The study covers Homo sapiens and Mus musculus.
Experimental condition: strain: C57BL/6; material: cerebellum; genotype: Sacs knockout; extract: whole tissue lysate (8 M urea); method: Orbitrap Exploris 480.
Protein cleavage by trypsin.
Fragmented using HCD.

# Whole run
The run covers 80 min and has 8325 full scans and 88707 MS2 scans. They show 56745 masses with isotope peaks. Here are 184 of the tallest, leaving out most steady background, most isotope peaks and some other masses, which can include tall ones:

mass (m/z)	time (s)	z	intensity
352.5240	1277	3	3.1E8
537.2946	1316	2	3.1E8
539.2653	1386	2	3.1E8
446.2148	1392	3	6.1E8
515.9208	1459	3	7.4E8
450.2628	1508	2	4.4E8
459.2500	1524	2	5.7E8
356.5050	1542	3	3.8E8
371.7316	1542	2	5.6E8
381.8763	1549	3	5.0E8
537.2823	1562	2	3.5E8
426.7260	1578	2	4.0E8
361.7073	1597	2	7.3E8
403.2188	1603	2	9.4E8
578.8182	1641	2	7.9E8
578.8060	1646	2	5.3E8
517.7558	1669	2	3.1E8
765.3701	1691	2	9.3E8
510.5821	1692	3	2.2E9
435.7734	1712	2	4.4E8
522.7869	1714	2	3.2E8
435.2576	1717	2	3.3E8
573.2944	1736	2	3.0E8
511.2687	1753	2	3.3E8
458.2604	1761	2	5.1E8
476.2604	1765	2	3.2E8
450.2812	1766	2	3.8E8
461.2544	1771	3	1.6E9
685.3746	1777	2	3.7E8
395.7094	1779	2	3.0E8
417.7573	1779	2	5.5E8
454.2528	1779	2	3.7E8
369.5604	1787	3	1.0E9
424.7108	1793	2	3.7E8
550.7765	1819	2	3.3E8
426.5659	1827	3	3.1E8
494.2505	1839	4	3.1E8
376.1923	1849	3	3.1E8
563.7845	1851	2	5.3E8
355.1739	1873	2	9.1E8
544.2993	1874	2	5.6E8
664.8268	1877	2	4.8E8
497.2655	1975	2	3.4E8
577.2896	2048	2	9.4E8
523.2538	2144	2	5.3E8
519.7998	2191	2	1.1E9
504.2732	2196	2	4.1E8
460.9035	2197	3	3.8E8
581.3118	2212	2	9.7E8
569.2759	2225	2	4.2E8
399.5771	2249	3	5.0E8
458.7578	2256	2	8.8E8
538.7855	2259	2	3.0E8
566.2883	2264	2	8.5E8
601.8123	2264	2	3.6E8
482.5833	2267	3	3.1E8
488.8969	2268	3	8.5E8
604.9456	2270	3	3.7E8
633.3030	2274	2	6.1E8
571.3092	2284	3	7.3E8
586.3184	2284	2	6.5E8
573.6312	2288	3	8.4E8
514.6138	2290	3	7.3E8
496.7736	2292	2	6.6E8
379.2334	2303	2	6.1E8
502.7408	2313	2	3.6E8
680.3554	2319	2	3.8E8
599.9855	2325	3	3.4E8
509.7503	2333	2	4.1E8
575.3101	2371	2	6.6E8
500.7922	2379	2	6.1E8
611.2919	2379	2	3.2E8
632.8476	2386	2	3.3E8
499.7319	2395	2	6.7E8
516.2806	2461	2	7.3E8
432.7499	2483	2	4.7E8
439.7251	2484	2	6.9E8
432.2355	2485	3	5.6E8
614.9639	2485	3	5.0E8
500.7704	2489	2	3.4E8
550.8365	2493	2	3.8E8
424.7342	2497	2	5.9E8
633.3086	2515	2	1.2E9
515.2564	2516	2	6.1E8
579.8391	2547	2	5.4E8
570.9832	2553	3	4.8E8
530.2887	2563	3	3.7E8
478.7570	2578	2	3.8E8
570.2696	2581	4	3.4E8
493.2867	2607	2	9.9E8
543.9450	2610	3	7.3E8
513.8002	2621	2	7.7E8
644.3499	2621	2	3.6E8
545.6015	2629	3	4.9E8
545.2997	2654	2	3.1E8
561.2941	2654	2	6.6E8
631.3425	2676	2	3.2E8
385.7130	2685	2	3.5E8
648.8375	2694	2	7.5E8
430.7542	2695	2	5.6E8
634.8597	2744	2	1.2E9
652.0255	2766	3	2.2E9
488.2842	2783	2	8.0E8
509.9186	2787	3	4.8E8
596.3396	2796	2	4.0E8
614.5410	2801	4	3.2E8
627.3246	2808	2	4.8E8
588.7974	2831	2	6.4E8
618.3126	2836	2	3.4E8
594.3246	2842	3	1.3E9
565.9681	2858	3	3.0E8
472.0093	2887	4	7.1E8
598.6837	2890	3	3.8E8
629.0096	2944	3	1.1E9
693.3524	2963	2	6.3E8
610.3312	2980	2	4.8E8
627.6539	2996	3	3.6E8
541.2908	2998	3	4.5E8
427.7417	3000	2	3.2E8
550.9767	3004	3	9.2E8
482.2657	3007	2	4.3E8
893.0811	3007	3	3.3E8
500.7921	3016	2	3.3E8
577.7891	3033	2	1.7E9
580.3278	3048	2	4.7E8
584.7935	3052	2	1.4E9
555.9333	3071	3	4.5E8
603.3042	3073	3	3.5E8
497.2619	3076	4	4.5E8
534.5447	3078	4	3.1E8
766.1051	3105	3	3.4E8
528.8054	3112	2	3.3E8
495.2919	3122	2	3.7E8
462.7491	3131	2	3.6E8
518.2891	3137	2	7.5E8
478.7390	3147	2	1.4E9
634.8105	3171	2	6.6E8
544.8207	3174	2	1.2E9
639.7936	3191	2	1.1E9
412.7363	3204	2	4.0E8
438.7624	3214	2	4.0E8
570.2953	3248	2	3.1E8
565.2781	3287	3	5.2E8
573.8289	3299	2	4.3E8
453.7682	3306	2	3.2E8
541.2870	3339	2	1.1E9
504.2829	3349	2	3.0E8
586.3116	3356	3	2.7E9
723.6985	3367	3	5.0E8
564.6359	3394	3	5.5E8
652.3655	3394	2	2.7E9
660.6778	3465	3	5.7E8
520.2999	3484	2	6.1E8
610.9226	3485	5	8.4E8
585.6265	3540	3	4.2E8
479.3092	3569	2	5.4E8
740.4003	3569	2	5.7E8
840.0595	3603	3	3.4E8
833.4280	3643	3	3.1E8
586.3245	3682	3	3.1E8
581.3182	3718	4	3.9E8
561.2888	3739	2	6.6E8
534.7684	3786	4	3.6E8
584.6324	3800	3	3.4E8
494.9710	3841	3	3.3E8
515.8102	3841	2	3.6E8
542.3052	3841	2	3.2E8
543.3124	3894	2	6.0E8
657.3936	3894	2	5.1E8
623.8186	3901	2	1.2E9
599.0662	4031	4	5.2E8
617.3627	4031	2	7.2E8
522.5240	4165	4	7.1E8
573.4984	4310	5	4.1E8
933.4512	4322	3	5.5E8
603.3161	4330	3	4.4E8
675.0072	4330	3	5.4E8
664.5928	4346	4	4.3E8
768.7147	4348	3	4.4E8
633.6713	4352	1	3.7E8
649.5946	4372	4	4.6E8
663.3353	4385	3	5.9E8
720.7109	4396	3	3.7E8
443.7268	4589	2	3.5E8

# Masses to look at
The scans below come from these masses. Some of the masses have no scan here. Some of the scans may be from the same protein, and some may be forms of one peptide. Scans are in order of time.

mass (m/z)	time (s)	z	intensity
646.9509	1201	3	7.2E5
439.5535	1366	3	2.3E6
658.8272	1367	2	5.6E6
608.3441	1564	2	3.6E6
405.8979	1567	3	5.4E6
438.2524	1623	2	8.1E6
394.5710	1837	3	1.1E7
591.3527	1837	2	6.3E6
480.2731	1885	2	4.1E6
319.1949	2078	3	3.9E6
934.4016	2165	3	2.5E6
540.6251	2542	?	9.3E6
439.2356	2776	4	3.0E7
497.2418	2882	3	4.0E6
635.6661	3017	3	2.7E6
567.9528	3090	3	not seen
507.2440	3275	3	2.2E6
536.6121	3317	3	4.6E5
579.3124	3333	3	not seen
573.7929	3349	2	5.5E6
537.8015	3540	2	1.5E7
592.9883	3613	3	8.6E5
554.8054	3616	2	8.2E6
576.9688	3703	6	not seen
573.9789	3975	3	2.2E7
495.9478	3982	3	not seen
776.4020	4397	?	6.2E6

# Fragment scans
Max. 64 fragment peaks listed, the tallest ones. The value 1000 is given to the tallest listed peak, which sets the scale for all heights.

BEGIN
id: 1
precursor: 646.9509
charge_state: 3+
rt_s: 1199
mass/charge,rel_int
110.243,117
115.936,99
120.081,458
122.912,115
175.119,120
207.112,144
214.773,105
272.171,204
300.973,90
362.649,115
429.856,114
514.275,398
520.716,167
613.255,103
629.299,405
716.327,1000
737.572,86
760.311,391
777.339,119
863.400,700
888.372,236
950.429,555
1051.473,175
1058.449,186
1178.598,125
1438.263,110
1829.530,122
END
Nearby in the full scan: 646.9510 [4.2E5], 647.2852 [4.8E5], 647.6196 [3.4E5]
Annotation:
716.327  y6
863.400  y7
950.429  y8
120.081  imm. F
629.299  y5
514.275  y4
760.311  b6
888.372  b7
272.171  y2
1058.449  b9-H2O
1051.473  y9
175.119  y1
613.255  b5-H2O
Candidate: EERESEQTSFSDQNPR
Confidence: 99%

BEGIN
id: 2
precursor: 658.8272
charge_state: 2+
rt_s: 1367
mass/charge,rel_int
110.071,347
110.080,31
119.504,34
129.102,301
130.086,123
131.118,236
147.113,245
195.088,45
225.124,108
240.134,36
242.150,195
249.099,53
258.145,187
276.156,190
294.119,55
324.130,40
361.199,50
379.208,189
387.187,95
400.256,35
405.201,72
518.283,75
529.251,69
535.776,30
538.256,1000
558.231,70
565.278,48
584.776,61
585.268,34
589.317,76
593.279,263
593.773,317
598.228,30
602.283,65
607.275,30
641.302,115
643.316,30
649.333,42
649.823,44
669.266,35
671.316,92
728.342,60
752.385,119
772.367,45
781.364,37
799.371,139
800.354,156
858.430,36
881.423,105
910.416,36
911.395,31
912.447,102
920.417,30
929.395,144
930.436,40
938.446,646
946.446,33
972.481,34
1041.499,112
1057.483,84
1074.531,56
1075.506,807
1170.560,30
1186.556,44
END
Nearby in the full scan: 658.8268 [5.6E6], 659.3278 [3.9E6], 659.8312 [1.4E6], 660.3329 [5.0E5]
Annotation:
538.256  y9++
1075.506  y9
938.446  y8
110.071  imm. H
593.773  y10-NH3++
129.102  y1-H2O
593.279  y10-H2O++
147.113  y1
242.150  b2
276.156  y2
379.208  b3
258.145  y2-H2O
799.371  b7
130.086  y1-NH3
752.385  y6
1041.499  b9
225.124  b2-NH3
881.423  y7
912.447  b8
387.187  y3-H2O
1057.483  y9-H2O
589.317  y5
518.283  y4
405.201  y3
529.251  y9-H2O++
602.283  y10++
728.342  b6
361.199  b3-H2O
565.278  b5
195.088  HG internal
1186.556  y10-NH3
649.823  parent-H2O++
324.130  HGE internal
781.364  b7-H2O
1170.560  b10
Candidate: IQHGEYALEEK
Confidence: 99%

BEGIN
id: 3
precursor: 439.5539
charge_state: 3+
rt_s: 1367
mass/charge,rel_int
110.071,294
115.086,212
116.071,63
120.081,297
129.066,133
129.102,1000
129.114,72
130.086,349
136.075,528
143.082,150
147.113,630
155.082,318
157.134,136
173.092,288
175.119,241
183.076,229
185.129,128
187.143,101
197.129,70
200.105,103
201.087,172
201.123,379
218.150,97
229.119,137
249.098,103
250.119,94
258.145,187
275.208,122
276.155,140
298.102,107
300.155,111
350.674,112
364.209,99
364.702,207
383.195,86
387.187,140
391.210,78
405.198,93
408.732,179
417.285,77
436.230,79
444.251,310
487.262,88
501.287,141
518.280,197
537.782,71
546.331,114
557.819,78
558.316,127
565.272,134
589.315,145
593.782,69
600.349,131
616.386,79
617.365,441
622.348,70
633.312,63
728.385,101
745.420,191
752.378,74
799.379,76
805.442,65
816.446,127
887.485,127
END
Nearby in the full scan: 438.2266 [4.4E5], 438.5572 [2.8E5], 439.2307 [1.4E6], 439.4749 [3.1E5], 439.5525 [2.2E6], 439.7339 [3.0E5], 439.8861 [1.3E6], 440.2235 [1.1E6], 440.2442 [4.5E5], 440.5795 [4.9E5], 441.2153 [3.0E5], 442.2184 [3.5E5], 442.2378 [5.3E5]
Same neutral mass as scan 2, at another charge and at about the same time. Shared peaks include scan 2's b5, b7, y1, y2, y3, y4, y5 and y6.
Annotation:
129.102  y1-H2O
147.113  y1
136.075  imm. Y
130.086  y1-NH3
110.071  imm. H
518.280  y4
258.145  y2-H2O
589.315  y5
276.155  y2
387.187  y3-H2O
565.272  b5
405.198  y3
436.230  b4
799.379  b7
752.378  y6
Candidate: IQHGEYALEEK
Confidence: 99%

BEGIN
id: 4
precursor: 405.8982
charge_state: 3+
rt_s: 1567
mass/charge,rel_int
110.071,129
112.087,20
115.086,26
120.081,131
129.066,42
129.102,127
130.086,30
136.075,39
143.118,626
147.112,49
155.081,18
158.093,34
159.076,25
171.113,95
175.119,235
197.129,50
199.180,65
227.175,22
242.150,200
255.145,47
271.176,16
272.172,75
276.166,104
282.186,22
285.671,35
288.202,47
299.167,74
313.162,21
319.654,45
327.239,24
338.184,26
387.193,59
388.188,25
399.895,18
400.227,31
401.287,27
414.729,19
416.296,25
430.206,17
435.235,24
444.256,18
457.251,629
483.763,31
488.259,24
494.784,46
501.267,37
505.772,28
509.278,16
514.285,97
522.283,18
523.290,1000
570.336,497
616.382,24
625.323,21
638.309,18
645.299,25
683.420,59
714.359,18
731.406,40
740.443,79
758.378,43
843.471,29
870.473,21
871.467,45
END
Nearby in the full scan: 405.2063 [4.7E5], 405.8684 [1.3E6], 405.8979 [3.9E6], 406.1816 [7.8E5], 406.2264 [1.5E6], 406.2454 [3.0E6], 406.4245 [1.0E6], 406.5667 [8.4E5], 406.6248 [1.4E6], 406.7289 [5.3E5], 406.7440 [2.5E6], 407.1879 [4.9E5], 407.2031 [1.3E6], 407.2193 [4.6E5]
Annotation:
523.290  y9++
143.118  a2
175.119  y1
514.285  y9-H2O++
171.113  b2
199.180  LI-CO internal
288.202  y2
494.784  y8++
731.406  y6
158.093  y1-NH3
400.227  parent-NH3+++
401.287  y3
159.076  GT internal
616.382  y5
227.175  LI internal
870.473  y7-NH3
112.087  imm. R-NH3
399.895  parent-H2O+++
714.359  b7
444.256  y7++
430.206  GTRD internal
271.176  y2-NH3
Candidate: GLGTRDNTLIR
Confidence: 99%

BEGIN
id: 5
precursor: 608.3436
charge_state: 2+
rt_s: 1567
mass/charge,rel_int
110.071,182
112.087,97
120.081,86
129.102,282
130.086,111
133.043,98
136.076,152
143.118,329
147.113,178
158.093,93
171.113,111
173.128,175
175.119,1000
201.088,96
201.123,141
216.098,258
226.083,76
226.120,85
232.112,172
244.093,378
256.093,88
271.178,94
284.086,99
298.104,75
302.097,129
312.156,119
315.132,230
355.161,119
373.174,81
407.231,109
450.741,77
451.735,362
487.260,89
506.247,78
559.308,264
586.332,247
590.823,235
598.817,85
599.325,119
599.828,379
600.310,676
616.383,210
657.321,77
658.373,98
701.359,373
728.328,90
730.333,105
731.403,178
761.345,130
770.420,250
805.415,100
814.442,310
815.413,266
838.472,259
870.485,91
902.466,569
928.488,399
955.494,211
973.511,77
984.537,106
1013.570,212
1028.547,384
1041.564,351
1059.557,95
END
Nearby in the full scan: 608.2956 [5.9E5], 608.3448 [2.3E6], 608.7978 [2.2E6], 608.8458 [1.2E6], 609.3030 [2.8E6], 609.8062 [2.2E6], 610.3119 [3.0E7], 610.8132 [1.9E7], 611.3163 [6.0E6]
Same neutral mass as scan 4, at another charge and at about the same time. Shared peaks include scan 4's b2, y1, y5 and y6.
Annotation:
175.119  y1
600.310  b6
928.488  b9
1028.547  y9-NH3
599.828  parent-NH3++
1041.564  b10
143.118  a2
815.413  b8
1013.570  a10
616.383  y5
731.403  y6
171.113  b2
112.087  imm. R-NH3
271.178  y2-NH3
158.093  y1-NH3
870.485  y7-NH3
Candidate: GLGTRDNTLIR
Confidence: 99%

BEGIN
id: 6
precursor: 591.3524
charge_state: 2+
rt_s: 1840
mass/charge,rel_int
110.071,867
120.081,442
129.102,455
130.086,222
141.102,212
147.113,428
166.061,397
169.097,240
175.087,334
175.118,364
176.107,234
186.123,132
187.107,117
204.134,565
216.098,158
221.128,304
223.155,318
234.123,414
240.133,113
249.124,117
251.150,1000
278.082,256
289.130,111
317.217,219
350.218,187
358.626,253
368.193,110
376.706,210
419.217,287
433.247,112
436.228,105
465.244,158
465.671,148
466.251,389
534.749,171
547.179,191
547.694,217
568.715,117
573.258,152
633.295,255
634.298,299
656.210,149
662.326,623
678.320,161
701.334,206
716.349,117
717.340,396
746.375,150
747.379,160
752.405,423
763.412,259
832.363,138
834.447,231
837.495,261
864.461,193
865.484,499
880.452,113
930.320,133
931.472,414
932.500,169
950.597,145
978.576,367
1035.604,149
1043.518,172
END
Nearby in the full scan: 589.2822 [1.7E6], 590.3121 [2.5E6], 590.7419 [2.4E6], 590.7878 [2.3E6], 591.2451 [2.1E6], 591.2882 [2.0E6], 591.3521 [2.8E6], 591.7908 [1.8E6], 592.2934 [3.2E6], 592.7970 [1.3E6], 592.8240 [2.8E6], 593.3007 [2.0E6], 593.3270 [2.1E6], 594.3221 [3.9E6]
Annotation:
204.134  y2
865.484  b8
129.102  y1-H2O
147.113  y1
752.405  b7
978.576  b9
837.495  a8
130.086  y1-NH3
317.217  y3
376.706  b7++
1035.604  b10
186.123  y2-H2O
187.107  y2-NH3
433.247  b8++
368.193  b7-NH3++
Candidate: AGRIPEQILGK
Confidence: 90%

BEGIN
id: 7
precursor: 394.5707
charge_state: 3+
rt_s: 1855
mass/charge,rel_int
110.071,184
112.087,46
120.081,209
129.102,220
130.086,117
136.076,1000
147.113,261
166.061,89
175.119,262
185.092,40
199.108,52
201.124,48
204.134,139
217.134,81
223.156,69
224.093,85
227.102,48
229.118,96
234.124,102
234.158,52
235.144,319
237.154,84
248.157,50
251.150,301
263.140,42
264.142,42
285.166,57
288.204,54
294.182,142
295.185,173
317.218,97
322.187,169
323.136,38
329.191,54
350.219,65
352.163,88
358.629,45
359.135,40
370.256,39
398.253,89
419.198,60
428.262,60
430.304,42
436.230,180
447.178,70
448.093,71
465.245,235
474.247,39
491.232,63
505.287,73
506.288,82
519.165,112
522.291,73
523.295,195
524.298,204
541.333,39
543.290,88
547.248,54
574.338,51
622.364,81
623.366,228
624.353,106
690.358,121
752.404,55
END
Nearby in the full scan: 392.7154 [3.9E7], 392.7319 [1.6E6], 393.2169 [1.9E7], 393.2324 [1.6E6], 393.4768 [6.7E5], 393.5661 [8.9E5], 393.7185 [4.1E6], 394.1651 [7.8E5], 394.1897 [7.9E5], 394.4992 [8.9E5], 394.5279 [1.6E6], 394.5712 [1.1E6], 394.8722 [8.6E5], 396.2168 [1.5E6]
Same neutral mass as scan 6, in a different charge state and at about the same time. Recurring here: that scan's b7, y1, y2 and y3.
Annotation:
147.113  y1
129.102  y1-H2O
204.134  y2
130.086  y1-NH3
624.353  b6
317.218  y3
398.253  b4
285.166  b3
752.404  b7
248.157  b5++
112.087  imm. R-NH3
430.304  y4
541.333  y5-NH3
370.256  a4
Candidate: AGRIPEQILGK
Confidence: 90%

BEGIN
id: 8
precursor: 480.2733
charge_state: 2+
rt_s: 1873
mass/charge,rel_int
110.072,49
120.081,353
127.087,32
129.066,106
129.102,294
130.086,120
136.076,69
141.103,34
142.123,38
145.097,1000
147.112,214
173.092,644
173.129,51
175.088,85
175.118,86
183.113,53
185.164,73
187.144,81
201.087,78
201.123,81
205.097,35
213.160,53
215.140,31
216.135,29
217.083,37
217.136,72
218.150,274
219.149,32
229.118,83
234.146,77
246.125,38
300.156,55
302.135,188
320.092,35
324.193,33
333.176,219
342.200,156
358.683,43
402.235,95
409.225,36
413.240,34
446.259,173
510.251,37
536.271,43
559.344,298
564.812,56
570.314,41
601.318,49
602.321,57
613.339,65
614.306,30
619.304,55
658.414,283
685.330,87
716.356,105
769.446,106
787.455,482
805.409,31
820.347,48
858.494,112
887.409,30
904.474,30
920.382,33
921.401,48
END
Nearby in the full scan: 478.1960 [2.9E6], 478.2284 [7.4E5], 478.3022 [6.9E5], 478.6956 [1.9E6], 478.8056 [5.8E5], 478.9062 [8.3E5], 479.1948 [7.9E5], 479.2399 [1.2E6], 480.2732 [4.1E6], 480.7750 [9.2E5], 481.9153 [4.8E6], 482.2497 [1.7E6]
Annotation:
145.097  a2
173.092  b2
787.455  y7
559.344  y5
129.102  y1-H2O
658.414  y6
218.150  y2
333.176  y3
147.112  y1
302.135  b3
446.259  y4
342.200  EVL internal
130.086  y1-NH3
858.494  y8
769.446  y7-H2O
229.118  EV internal
201.123  y2-NH3
201.087  AE internal
185.164  VL-CO internal
300.156  AEV internal
213.160  VL internal
413.240  AEVL internal
324.193  EVL-H2O internal
Candidate: TAEVLLDAK
Confidence: 99%

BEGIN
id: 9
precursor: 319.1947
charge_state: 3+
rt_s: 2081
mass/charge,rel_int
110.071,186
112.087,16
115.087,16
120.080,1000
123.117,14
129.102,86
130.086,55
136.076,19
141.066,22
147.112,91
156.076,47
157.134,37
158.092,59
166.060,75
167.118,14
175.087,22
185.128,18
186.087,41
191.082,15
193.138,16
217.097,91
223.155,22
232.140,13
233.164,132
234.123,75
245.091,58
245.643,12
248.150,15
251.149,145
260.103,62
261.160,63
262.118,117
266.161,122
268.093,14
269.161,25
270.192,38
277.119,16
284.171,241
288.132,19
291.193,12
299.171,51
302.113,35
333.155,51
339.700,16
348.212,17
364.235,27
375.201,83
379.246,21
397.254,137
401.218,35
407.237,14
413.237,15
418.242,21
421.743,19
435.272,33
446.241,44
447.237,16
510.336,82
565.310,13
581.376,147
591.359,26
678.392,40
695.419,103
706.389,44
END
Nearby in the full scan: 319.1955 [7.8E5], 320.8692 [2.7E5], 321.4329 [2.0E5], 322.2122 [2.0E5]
Annotation:
120.080  imm. F
284.171  y2
110.071  imm. H
581.376  y5
251.149  IH internal
397.254  y3
233.164  a2
266.161  y2-H2O
262.118  FN internal
695.419  y6
147.112  y1
129.102  y1-H2O
375.201  b3
510.336  y4
234.123  FN-CO internal
261.160  b2
158.092  NA-CO internal
130.086  y1-NH3
333.155  FNA internal
299.171  NAI internal
446.241  b4
186.087  NA internal
678.392  y6-NH3
157.134  AI-CO internal
435.272  AIIH internal
364.235  IIH internal
223.155  IH-CO internal
418.242  a4
379.246  y3-H2O
421.743  y7++
185.128  AI internal
348.212  y6++
339.700  y6-NH3++
413.237  y7-NH3++
291.193  y5++
Candidate: LFNAIIHK
Confidence: 99%

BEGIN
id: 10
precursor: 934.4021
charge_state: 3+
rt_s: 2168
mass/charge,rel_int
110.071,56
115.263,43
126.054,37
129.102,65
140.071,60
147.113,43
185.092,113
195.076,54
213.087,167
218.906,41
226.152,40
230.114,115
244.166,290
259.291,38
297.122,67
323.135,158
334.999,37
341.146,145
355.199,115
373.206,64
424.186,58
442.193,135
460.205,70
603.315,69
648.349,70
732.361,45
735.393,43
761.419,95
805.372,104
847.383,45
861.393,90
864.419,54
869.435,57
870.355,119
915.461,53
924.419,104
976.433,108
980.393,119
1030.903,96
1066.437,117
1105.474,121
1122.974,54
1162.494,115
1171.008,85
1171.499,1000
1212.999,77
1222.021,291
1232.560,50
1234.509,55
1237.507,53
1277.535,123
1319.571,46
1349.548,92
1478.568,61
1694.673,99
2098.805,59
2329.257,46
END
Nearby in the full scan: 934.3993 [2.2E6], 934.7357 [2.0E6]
Annotation:
1171.499  y20++
1222.021  y21++
244.166  y2
213.087  b2-H2O
341.146  b3-H2O
442.193  b4-H2O
1277.535  y22-NH3++
1105.474  y9
980.393  y16++
1066.437  y18++
355.199  y3-H2O
230.114  TQ internal
1162.494  y20-H2O++
976.433  y8
1694.673  y14
1030.903  y17++
1349.548  y11
861.393  y7
1212.999  y21-H2O++
648.349  PLATHQ internal
460.205  b4
603.315  y5
129.102  y1-H2O
373.206  y3
1478.568  y12
110.071  imm. H
1234.509  y10
1122.974  y19++
732.361  y6
147.113  y1
Candidate: ETQTPLATHQSEEDEEDEEMVEPK
Confidence: 99%

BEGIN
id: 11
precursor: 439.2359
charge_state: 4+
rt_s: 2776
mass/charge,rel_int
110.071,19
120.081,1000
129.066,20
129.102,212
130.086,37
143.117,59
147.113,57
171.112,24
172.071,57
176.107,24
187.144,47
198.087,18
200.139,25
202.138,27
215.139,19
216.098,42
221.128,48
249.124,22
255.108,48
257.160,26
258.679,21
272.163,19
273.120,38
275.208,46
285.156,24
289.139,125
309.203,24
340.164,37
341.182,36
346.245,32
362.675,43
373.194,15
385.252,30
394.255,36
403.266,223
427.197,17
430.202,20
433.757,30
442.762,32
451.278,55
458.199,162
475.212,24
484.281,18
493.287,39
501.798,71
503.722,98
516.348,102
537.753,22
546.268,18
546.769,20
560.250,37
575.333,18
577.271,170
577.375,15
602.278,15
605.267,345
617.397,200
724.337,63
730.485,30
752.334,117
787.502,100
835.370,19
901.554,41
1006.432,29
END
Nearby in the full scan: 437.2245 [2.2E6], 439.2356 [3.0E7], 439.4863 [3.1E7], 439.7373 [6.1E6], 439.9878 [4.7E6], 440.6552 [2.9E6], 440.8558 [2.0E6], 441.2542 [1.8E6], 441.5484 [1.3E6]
Annotation:
120.081  imm. F
605.267  b5
403.266  y4
129.102  y1-H2O
617.397  y6
577.271  a5
458.199  b4
752.334  b6
516.348  y5
787.502  y8
503.722  b9-H2O++
501.798  y10++
724.337  a6
143.117  GL-CO internal
172.071  NG internal
147.113  y1
451.278  y9++
221.128  FT-CO internal
255.108  b2-NH3
187.144  LT-CO internal
275.208  y2
216.098  TN internal
901.554  y9
493.287  y10-NH3++
273.120  TNG internal
130.086  y1-NH3
394.255  y8++
346.245  y3
442.762  y9-NH3++
730.485  y7
385.252  y8-H2O++
1006.432  b9-H2O
202.138  y4++
257.160  GAK internal
200.139  AK internal
475.212  b8-H2O++
285.156  NGL internal
309.203  y6++
171.112  GL internal
249.124  FT internal
258.679  y5++
129.066  GA internal
430.202  a4
835.370  b7-H2O
215.139  LT internal
272.163  GLT internal
575.333  y11++
198.087  TN-H2O internal
427.197  b7++
Candidate: DREGFFTNGLTLGAKK
Confidence: 99%

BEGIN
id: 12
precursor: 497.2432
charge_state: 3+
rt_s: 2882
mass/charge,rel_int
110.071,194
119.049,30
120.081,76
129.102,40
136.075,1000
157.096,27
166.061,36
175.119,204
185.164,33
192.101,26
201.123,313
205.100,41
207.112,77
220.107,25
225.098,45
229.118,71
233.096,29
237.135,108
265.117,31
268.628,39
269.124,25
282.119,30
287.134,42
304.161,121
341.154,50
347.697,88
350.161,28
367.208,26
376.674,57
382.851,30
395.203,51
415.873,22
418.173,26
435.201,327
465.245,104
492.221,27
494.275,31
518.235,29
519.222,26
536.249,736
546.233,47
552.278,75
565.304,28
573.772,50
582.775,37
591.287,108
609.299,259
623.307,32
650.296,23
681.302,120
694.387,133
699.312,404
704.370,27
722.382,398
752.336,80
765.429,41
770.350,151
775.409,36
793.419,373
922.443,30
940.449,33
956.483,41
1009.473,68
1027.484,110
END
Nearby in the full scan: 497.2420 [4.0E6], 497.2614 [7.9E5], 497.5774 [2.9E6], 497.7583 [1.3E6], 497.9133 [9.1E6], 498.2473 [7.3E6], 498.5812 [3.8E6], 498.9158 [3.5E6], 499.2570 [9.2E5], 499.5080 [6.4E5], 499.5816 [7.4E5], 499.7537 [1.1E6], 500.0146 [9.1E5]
Annotation:
136.075  imm. Y
722.382  b7
793.419  b8
201.123  a2
609.299  b6
175.119  y1
110.071  imm. H
694.387  a7
304.161  y2
591.287  b6-H2O
237.135  VH internal
465.245  b4
552.278  b5
229.118  b2
395.203  HSGL internal
225.098  HS internal
287.134  y2-NH3
956.483  b9
765.429  a8
775.409  b8-H2O
282.119  HSG internal
704.370  b7-H2O
Candidate: DIVHSGLAYT(-18.01)M(+15.99)ER
Confidence: 85%
Runners-up: something else, 15%

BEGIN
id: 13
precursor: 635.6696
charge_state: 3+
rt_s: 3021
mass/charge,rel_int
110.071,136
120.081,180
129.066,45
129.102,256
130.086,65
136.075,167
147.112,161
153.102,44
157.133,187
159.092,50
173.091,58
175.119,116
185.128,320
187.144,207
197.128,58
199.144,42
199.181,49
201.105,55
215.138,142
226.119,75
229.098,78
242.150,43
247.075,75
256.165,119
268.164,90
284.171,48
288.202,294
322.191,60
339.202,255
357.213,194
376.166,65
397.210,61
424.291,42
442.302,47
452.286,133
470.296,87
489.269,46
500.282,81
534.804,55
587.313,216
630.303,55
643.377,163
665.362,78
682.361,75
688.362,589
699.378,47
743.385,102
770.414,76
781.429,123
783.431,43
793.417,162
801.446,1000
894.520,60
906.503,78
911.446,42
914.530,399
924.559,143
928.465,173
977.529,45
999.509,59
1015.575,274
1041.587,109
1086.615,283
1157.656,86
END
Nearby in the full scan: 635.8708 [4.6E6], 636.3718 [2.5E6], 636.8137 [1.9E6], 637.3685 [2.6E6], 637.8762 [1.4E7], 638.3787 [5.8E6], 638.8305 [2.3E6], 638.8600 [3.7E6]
Annotation:
129.102  y1-H2O
187.144  a2
928.465  y8
793.417  b7
147.112  y1
215.138  b2
110.071  imm. H
743.385  y6
906.503  b8
665.362  b6
130.086  y1-NH3
397.210  b7++
999.509  y9
197.128  b2-H2O
630.303  y5
284.171  y2
489.269  b9++
977.529  b9
242.150  LAG internal
911.446  y8-NH3
Candidate: TLEHALQLAGQLQSMHK
Confidence: 99%
Likely co-fragmented peptide: IAATILTSPDLR, 2+, precursor 635.87. Ions: y1 175.119, b2 185.128, b3 256.165, y2 288.202, b4 357.213, b5 470.296, y4 500.282, y5 587.313, y6 688.362, y7 801.446, y8 914.530, y9 1015.575, y10 1086.615, y11 1157.656

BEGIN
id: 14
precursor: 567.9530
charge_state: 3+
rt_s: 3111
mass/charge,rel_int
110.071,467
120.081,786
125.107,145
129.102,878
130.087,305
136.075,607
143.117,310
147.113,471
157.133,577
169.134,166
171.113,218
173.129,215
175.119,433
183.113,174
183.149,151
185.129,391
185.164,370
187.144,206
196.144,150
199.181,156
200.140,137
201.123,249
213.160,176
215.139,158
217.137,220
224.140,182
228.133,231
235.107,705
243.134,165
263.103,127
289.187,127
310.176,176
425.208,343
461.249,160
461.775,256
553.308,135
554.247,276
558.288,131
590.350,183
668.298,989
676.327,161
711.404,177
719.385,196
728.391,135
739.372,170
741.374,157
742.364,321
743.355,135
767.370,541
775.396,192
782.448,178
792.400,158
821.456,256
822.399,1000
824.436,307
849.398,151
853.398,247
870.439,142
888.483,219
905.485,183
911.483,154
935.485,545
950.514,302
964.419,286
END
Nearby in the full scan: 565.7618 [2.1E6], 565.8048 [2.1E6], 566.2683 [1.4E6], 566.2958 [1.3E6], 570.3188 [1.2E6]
Annotation:
822.399  y8
668.298  b6
129.102  y1-H2O
935.485  y9
767.370  b7
147.113  y1
110.071  imm. H
425.208  b4
130.087  y1-NH3
554.247  b5
201.123  y2-NH3
719.385  y7
590.350  y6
739.372  y14++
200.140  y2-H2O
289.187  y3
Candidate: HSSLENVLCETSLAAK
Confidence: 99%

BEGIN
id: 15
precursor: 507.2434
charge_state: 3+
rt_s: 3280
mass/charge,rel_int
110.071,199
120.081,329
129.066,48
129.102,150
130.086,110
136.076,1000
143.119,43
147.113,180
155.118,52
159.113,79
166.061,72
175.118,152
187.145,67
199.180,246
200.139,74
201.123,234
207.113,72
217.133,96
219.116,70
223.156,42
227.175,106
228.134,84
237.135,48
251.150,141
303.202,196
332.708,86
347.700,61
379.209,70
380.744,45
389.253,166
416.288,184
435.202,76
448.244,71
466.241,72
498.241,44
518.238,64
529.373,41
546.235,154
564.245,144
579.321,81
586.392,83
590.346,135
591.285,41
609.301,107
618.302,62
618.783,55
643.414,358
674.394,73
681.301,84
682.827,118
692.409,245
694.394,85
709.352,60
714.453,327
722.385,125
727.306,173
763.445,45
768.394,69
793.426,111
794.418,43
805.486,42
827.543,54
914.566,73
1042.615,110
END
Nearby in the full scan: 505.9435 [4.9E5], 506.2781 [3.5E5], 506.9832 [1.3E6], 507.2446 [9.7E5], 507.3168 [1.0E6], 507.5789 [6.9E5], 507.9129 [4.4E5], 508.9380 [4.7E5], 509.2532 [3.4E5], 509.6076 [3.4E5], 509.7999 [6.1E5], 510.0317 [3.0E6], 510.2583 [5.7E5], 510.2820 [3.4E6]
Relative to scan 12, the neutral mass is about 30.00 Da heavier. Shared peaks include that scan's b6, b7, b8 and y1.
Annotation:
136.076  imm. Y
201.123  a2
110.071  imm. H
727.306  y5
546.235  y4-H2O
175.118  y1
564.245  y4
722.385  b7
793.426  b8
609.301  b6
435.202  y3
591.285  b6-H2O
Candidate: DIVHSGLAYT(+27.99)MER
Confidence: 90%

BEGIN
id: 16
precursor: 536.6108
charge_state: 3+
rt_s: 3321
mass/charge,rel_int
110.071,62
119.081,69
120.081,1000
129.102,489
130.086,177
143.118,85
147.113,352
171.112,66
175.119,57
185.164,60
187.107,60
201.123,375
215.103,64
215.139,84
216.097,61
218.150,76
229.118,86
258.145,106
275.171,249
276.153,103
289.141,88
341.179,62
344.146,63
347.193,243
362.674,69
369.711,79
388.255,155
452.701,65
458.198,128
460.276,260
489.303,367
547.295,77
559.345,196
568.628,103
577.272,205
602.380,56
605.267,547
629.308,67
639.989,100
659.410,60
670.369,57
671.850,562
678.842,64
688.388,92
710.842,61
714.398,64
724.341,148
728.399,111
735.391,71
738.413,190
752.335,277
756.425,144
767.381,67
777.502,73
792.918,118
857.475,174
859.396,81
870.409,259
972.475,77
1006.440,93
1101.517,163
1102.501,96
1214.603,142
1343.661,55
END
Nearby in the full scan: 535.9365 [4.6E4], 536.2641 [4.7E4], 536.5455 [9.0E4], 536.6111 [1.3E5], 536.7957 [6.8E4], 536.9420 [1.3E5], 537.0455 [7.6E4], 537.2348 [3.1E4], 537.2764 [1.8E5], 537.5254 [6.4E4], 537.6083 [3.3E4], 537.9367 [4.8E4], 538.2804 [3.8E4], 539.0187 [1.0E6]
Compared with scan 11, the neutral mass is about 146.10 Da lighter. Recurring here: scan 11's b4, b5, b6 and y1.
Annotation:
120.081  imm. F
605.267  b5
129.102  y1-H2O
201.123  y2-NH3
489.303  y5
147.113  y1
752.335  b6
275.171  y3
577.272  a5
130.086  y1-NH3
1101.517  b10-H2O
388.255  y4
724.341  a6
756.425  y8-NH3
458.198  b4
258.145  y3-NH3
1102.501  b10-NH3
1006.440  b9
143.118  GL-CO internal
215.139  LT internal
218.150  y2
171.112  GL internal
659.410  y7
Candidate: DREGFFT(-18.01)NGLTLGAK
Confidence: 85%
Runners-up: something else, 15%

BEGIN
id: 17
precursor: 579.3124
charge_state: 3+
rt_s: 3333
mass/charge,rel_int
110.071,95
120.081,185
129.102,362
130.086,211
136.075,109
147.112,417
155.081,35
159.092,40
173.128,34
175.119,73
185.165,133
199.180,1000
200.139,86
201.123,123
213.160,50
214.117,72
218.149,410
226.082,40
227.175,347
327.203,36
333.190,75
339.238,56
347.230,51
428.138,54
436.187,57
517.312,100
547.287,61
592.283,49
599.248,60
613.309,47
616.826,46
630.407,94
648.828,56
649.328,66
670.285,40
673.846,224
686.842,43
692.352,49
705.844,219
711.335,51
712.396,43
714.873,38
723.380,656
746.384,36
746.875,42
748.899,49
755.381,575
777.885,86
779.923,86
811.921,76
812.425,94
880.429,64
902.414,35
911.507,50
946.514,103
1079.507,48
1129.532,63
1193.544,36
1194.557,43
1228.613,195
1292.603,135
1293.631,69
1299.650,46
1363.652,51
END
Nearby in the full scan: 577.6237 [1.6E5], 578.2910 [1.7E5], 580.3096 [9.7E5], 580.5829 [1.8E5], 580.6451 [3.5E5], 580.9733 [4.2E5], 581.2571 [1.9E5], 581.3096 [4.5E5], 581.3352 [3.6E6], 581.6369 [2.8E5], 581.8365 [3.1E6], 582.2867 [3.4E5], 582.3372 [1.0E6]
Annotation:
199.180  a2
723.380  y13-CH4SO++
755.381  y13++
147.112  y1
218.149  y2
129.102  y1-H2O
227.175  b2
673.846  y12-CH4SO++
705.844  y12++
130.086  y1-NH3
185.165  IV-CO internal
201.123  y2-NH3
136.075  imm. Y
812.425  y14++ isotope
779.923  y14-CH4SO++
200.139  y2-H2O
811.921  y14++
214.117  VN internal
649.328  y11++ isotope
880.429  y8
599.248  y5
436.187  y4
648.828  y11++
213.160  IV internal
592.283  y10++
616.826  y11-CH4SO++
670.285  y6
327.203  IVN internal
Candidate: LIVNLM(+15.99)RPLAYCDAK
Confidence: 98%

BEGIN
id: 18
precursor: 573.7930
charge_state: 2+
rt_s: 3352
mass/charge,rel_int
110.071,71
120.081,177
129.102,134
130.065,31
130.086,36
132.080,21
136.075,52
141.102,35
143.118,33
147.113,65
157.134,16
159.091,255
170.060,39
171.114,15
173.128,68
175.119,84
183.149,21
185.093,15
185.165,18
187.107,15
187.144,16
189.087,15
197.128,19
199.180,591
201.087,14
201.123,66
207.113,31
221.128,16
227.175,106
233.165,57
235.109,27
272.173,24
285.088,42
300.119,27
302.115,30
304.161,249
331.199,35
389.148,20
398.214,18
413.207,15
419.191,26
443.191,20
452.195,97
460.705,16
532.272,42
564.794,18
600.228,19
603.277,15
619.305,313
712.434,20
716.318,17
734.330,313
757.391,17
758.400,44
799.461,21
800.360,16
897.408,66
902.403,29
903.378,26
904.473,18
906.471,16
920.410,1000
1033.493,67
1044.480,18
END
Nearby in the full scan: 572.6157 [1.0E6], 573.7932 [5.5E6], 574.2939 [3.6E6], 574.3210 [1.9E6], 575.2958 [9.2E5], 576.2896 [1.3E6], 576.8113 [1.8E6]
Annotation:
920.410  y7
199.180  a2
619.305  y5
734.330  y6
159.091  imm. W
304.161  y2
227.175  b2
452.195  y7-NH3++
175.119  y1
173.128  SL-CO internal
1033.493  y8
201.123  SL internal
532.272  y4
302.115  WD internal
902.403  y7-H2O
903.378  y7-NH3
419.191  y3
389.148  WDS internal
716.318  y6-H2O
460.705  y7++
Candidate: LIWDSLDER
Confidence: 99%

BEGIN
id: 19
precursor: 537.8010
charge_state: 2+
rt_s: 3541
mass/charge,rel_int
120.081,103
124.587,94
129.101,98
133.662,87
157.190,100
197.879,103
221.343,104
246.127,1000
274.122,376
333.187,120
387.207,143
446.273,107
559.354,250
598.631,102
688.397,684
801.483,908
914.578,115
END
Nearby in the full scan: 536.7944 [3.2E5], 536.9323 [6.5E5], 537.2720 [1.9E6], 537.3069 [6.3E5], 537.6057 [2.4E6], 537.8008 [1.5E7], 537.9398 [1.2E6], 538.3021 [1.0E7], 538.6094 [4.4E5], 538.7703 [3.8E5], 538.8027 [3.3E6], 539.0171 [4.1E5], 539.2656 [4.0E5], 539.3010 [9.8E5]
Annotation:
246.127  a2
801.483  y7
688.397  y6
274.122  b2
559.354  y5
387.207  b3
333.187  y3
914.578  y8
446.273  y4
Candidate: C(+57.02)LIEILASR
Confidence: 99%

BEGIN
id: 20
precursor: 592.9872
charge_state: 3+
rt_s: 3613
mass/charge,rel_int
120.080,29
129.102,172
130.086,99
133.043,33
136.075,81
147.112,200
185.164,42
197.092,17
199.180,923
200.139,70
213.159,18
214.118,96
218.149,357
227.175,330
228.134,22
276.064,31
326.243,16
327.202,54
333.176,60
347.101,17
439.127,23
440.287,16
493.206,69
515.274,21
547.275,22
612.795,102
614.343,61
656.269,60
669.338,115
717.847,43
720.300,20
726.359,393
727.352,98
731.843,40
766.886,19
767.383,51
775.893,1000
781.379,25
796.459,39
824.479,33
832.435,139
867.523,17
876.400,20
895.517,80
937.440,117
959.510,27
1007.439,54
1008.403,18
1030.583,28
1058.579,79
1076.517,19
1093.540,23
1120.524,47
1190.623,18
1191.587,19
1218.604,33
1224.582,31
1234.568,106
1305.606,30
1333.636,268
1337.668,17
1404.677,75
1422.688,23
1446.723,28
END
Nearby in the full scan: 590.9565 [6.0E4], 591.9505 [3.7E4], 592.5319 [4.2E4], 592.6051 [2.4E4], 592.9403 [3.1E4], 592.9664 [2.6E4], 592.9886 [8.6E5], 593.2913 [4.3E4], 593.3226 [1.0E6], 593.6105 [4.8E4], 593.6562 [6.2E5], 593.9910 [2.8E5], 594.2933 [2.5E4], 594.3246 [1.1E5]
Relative to scan 17, this peptide measures about 41.02 Da heavier. Recurring here: that scan's b2, y1 and y2. Moved by the same mass, divided by the ion's charge: scan 17's y10++ to 612.795, y11++ to 669.338, y12++ to 726.359, y13++ to 775.893, y14++ to 832.435.
Annotation:
775.893  y13++
199.180  a2
726.359  y12++
218.149  y2
227.175  b2
147.112  y1
129.102  y1-H2O
832.435  y14++
937.440  y8
669.338  y11++
612.795  y10++
130.086  y1-NH3
214.118  VN internal
136.075  imm. Y
200.139  y2-H2O
493.206  y4
656.269  y5
333.176  y3
327.202  IVN internal
767.383  y13-NH3++
717.847  y12-NH3++
185.164  IV-CO internal
133.043  imm. C(cam)
1224.582  y10
276.064  C(+57.02)D internal
439.127  YC(+57.02)D internal
1093.540  y9
547.275  y9++
228.134  NL internal
515.274  NLMR internal
720.300  PLAYC(+57.02)D internal
1076.517  y9-NH3
766.886  y13-H2O++
213.159  IV internal
347.101  C(+57.02)DA internal
1337.668  y11
440.287  b4
326.243  b3
Candidate: LIVNLMRPLAYC(+57.02)DAK
Confidence: 99%

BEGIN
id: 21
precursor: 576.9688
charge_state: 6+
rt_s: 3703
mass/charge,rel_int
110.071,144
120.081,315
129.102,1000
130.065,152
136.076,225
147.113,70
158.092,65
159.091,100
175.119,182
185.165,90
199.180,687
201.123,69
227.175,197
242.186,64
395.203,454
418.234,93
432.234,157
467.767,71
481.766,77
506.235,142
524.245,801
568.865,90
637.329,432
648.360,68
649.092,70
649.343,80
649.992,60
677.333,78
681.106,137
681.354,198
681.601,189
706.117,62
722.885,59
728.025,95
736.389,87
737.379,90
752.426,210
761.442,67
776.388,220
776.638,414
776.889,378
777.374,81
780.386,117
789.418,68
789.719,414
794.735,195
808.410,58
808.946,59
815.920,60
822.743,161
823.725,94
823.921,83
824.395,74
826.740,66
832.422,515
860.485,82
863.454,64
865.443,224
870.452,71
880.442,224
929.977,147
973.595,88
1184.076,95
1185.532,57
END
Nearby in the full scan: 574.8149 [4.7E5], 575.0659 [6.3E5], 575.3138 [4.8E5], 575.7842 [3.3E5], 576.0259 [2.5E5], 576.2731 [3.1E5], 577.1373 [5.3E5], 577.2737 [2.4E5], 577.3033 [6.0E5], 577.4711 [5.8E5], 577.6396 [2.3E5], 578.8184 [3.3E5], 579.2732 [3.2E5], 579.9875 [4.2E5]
Annotation:
524.245  y4
199.180  a2
832.422  y21+++
395.203  y3
637.329  y5
120.081  imm. F
136.076  imm. Y
865.443  y7
227.175  b2
794.735  y20+++
175.119  y1
432.234  b7++
110.071  imm. H
506.235  y4-H2O
159.091  imm. W
728.025  y18+++
860.485  b15++
481.766  b8++
201.123  LS internal
158.092  y1-NH3
242.186  IK internal
863.454  b7
649.992  y16+++
Candidate: IIKPC(+57.02)NHVLSLSFPIRRDDGSWEVIEGYR
Confidence: 90%

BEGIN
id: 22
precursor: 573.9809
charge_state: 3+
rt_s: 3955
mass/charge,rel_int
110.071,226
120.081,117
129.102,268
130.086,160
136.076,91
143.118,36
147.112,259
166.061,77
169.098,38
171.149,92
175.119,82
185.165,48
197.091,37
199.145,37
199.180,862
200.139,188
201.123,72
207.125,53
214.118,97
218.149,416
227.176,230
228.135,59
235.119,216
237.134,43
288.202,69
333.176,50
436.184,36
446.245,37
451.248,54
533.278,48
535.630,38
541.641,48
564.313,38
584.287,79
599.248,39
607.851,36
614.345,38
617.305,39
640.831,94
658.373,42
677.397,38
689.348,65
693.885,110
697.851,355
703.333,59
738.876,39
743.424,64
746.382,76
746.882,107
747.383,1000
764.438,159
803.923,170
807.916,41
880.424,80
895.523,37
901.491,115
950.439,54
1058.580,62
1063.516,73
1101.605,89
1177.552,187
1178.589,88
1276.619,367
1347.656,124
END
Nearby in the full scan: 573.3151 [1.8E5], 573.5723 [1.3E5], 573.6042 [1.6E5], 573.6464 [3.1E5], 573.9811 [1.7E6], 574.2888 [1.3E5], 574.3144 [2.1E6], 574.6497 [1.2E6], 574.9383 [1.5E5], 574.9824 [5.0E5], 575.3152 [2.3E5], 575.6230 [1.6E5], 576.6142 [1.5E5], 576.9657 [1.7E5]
Against scan 20, the neutral mass is about 57.02 Da lighter. The peaks in common include that scan's b2, y1, y2 and y3. Moved by the same mass, divided by the ion's charge: that scan's y4 to 436.184, y5 to 599.248, y8 to 880.424, y10++ to 584.287, y11++ to 640.831.
Annotation:
747.383  y13++
199.180  a2
218.149  y2
697.851  y12++
129.102  y1-H2O
147.112  y1
227.176  b2
200.139  y2-H2O
803.923  y14++
130.086  y1-NH3
214.118  VN internal
640.831  y11++
136.076  imm. Y
880.424  y8
584.287  y10++
201.123  y2-NH3
228.135  NL internal
333.176  y3
738.876  y13-NH3++
599.248  y5
436.184  y4
Candidate: LIVNLMRPLAYCDAK
Confidence: 99%

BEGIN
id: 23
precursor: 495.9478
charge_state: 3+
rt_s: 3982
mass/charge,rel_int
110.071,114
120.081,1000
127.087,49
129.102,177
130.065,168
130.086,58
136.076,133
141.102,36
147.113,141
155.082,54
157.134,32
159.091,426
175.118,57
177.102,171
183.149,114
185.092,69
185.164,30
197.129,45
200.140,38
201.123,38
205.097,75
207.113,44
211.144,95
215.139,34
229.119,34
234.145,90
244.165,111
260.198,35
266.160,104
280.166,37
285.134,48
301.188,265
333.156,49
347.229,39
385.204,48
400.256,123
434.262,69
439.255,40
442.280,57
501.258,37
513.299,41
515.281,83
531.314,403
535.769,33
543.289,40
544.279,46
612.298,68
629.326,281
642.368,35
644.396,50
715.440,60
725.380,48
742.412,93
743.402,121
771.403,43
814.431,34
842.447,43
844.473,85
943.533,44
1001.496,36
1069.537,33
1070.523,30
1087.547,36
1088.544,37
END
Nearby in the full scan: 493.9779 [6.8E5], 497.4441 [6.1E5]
Annotation:
120.081  imm. F
531.314  y5
129.102  y1-H2O
177.102  a2
147.113  y1
183.149  PL-CO internal
266.160  y5++
211.144  PL internal
234.145  y2
844.473  y8
205.097  b2
185.092  PS internal
434.262  y4
715.440  y7
130.086  y1-NH3
644.396  y6
333.156  b3
943.533  y9
771.403  b7
842.447  b8
513.299  y5-H2O
543.289  b5
439.255  PLVE internal
347.229  y3
201.123  SI internal
642.368  b6
229.119  VE internal
Candidate: GFQPLVEALPSISK
Confidence: 99%

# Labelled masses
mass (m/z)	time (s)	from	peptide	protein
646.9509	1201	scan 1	EERESEQTSFSDQNPR	Arhgef33
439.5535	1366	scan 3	IQHGEYALEEK	Arhgef33
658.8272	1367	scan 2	IQHGEYALEEK	Arhgef33
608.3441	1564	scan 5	GLGTRDNTLIR	Anxa6
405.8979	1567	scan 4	GLGTRDNTLIR	Anxa6
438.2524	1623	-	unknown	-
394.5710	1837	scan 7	AGRIPEQILGK	Map2k1
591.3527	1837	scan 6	AGRIPEQILGK	Map2k1
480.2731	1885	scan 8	TAEVLLDAK	Dst
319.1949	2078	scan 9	LFNAIIHK	Dst
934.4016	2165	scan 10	ETQTPLATHQSEEDEEDEEMVEPK	Dync1i1
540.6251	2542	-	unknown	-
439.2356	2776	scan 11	DREGFFTNGLTLGAKK	Pfn2
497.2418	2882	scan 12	DIVHSGLAYT(-18.01)M(+15.99)ER	Glud1
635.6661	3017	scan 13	TLEHALQLAGQLQSMHK	Dst
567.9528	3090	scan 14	HSSLENVLCETSLAAK	Arhgef33
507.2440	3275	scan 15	DIVHSGLAYT(+27.99)MER	Glud1
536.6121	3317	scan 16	DREGFFT(-18.01)NGLTLGAK	Pfn2
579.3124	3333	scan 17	LIVNLM(+15.99)RPLAYCDAK	Anxa6
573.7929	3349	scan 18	LIWDSLDER	Dst
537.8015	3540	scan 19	C(+57.02)LIEILASR	Anxa6 (or a close relative)
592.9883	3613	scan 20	LIVNLMRPLAYC(+57.02)DAK	Anxa6
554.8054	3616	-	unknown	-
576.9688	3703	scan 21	IIKPC(+57.02)NHVLSLSFPIRRDDGSWEVIEGYR	Glud1 (or a close relative)
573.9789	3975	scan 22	LIVNLMRPLAYCDAK	Anxa6
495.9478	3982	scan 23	GFQPLVEALPSISK	Ca4
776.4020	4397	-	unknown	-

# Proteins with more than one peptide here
- Scans 1, 2, 3 and 14: 3 peptides of Rho guanine nucleotide exchange factor 33 (Arhgef33, Q8BW86). These scans cover residues 47-57, 258-273 and 801-816 of its 850 residues.
- Scans 4, 5, 17, 19, 20 and 22: 3 peptides of Annexin A6 (Anxa6, P14824). These scans cover residues 85-99, 114-122 and 266-276 of its 673 residues. 1 of the peptides could also come from a close relative.
- Scans 8, 9, 13 and 18: 4 peptides of Dystonin (Dst, Q91ZU6). These scans cover residues 185-192, 4040-4048, 5535-5551 and 6178-6186 of its 7393 residues.
- Scans 11 and 16: 2 peptides of Profilin-2 (Pfn2, Q9JJV2). These scans cover residues 55-70 of its 140 residues.
- Scans 12, 15 and 21: 2 peptides of Glutamate dehydrogenase 1, mitochondrial (Glud1, P26443). These scans cover residues 108-136 and 504-516 of its 558 residues. 1 of the peptides could also come from a close relative.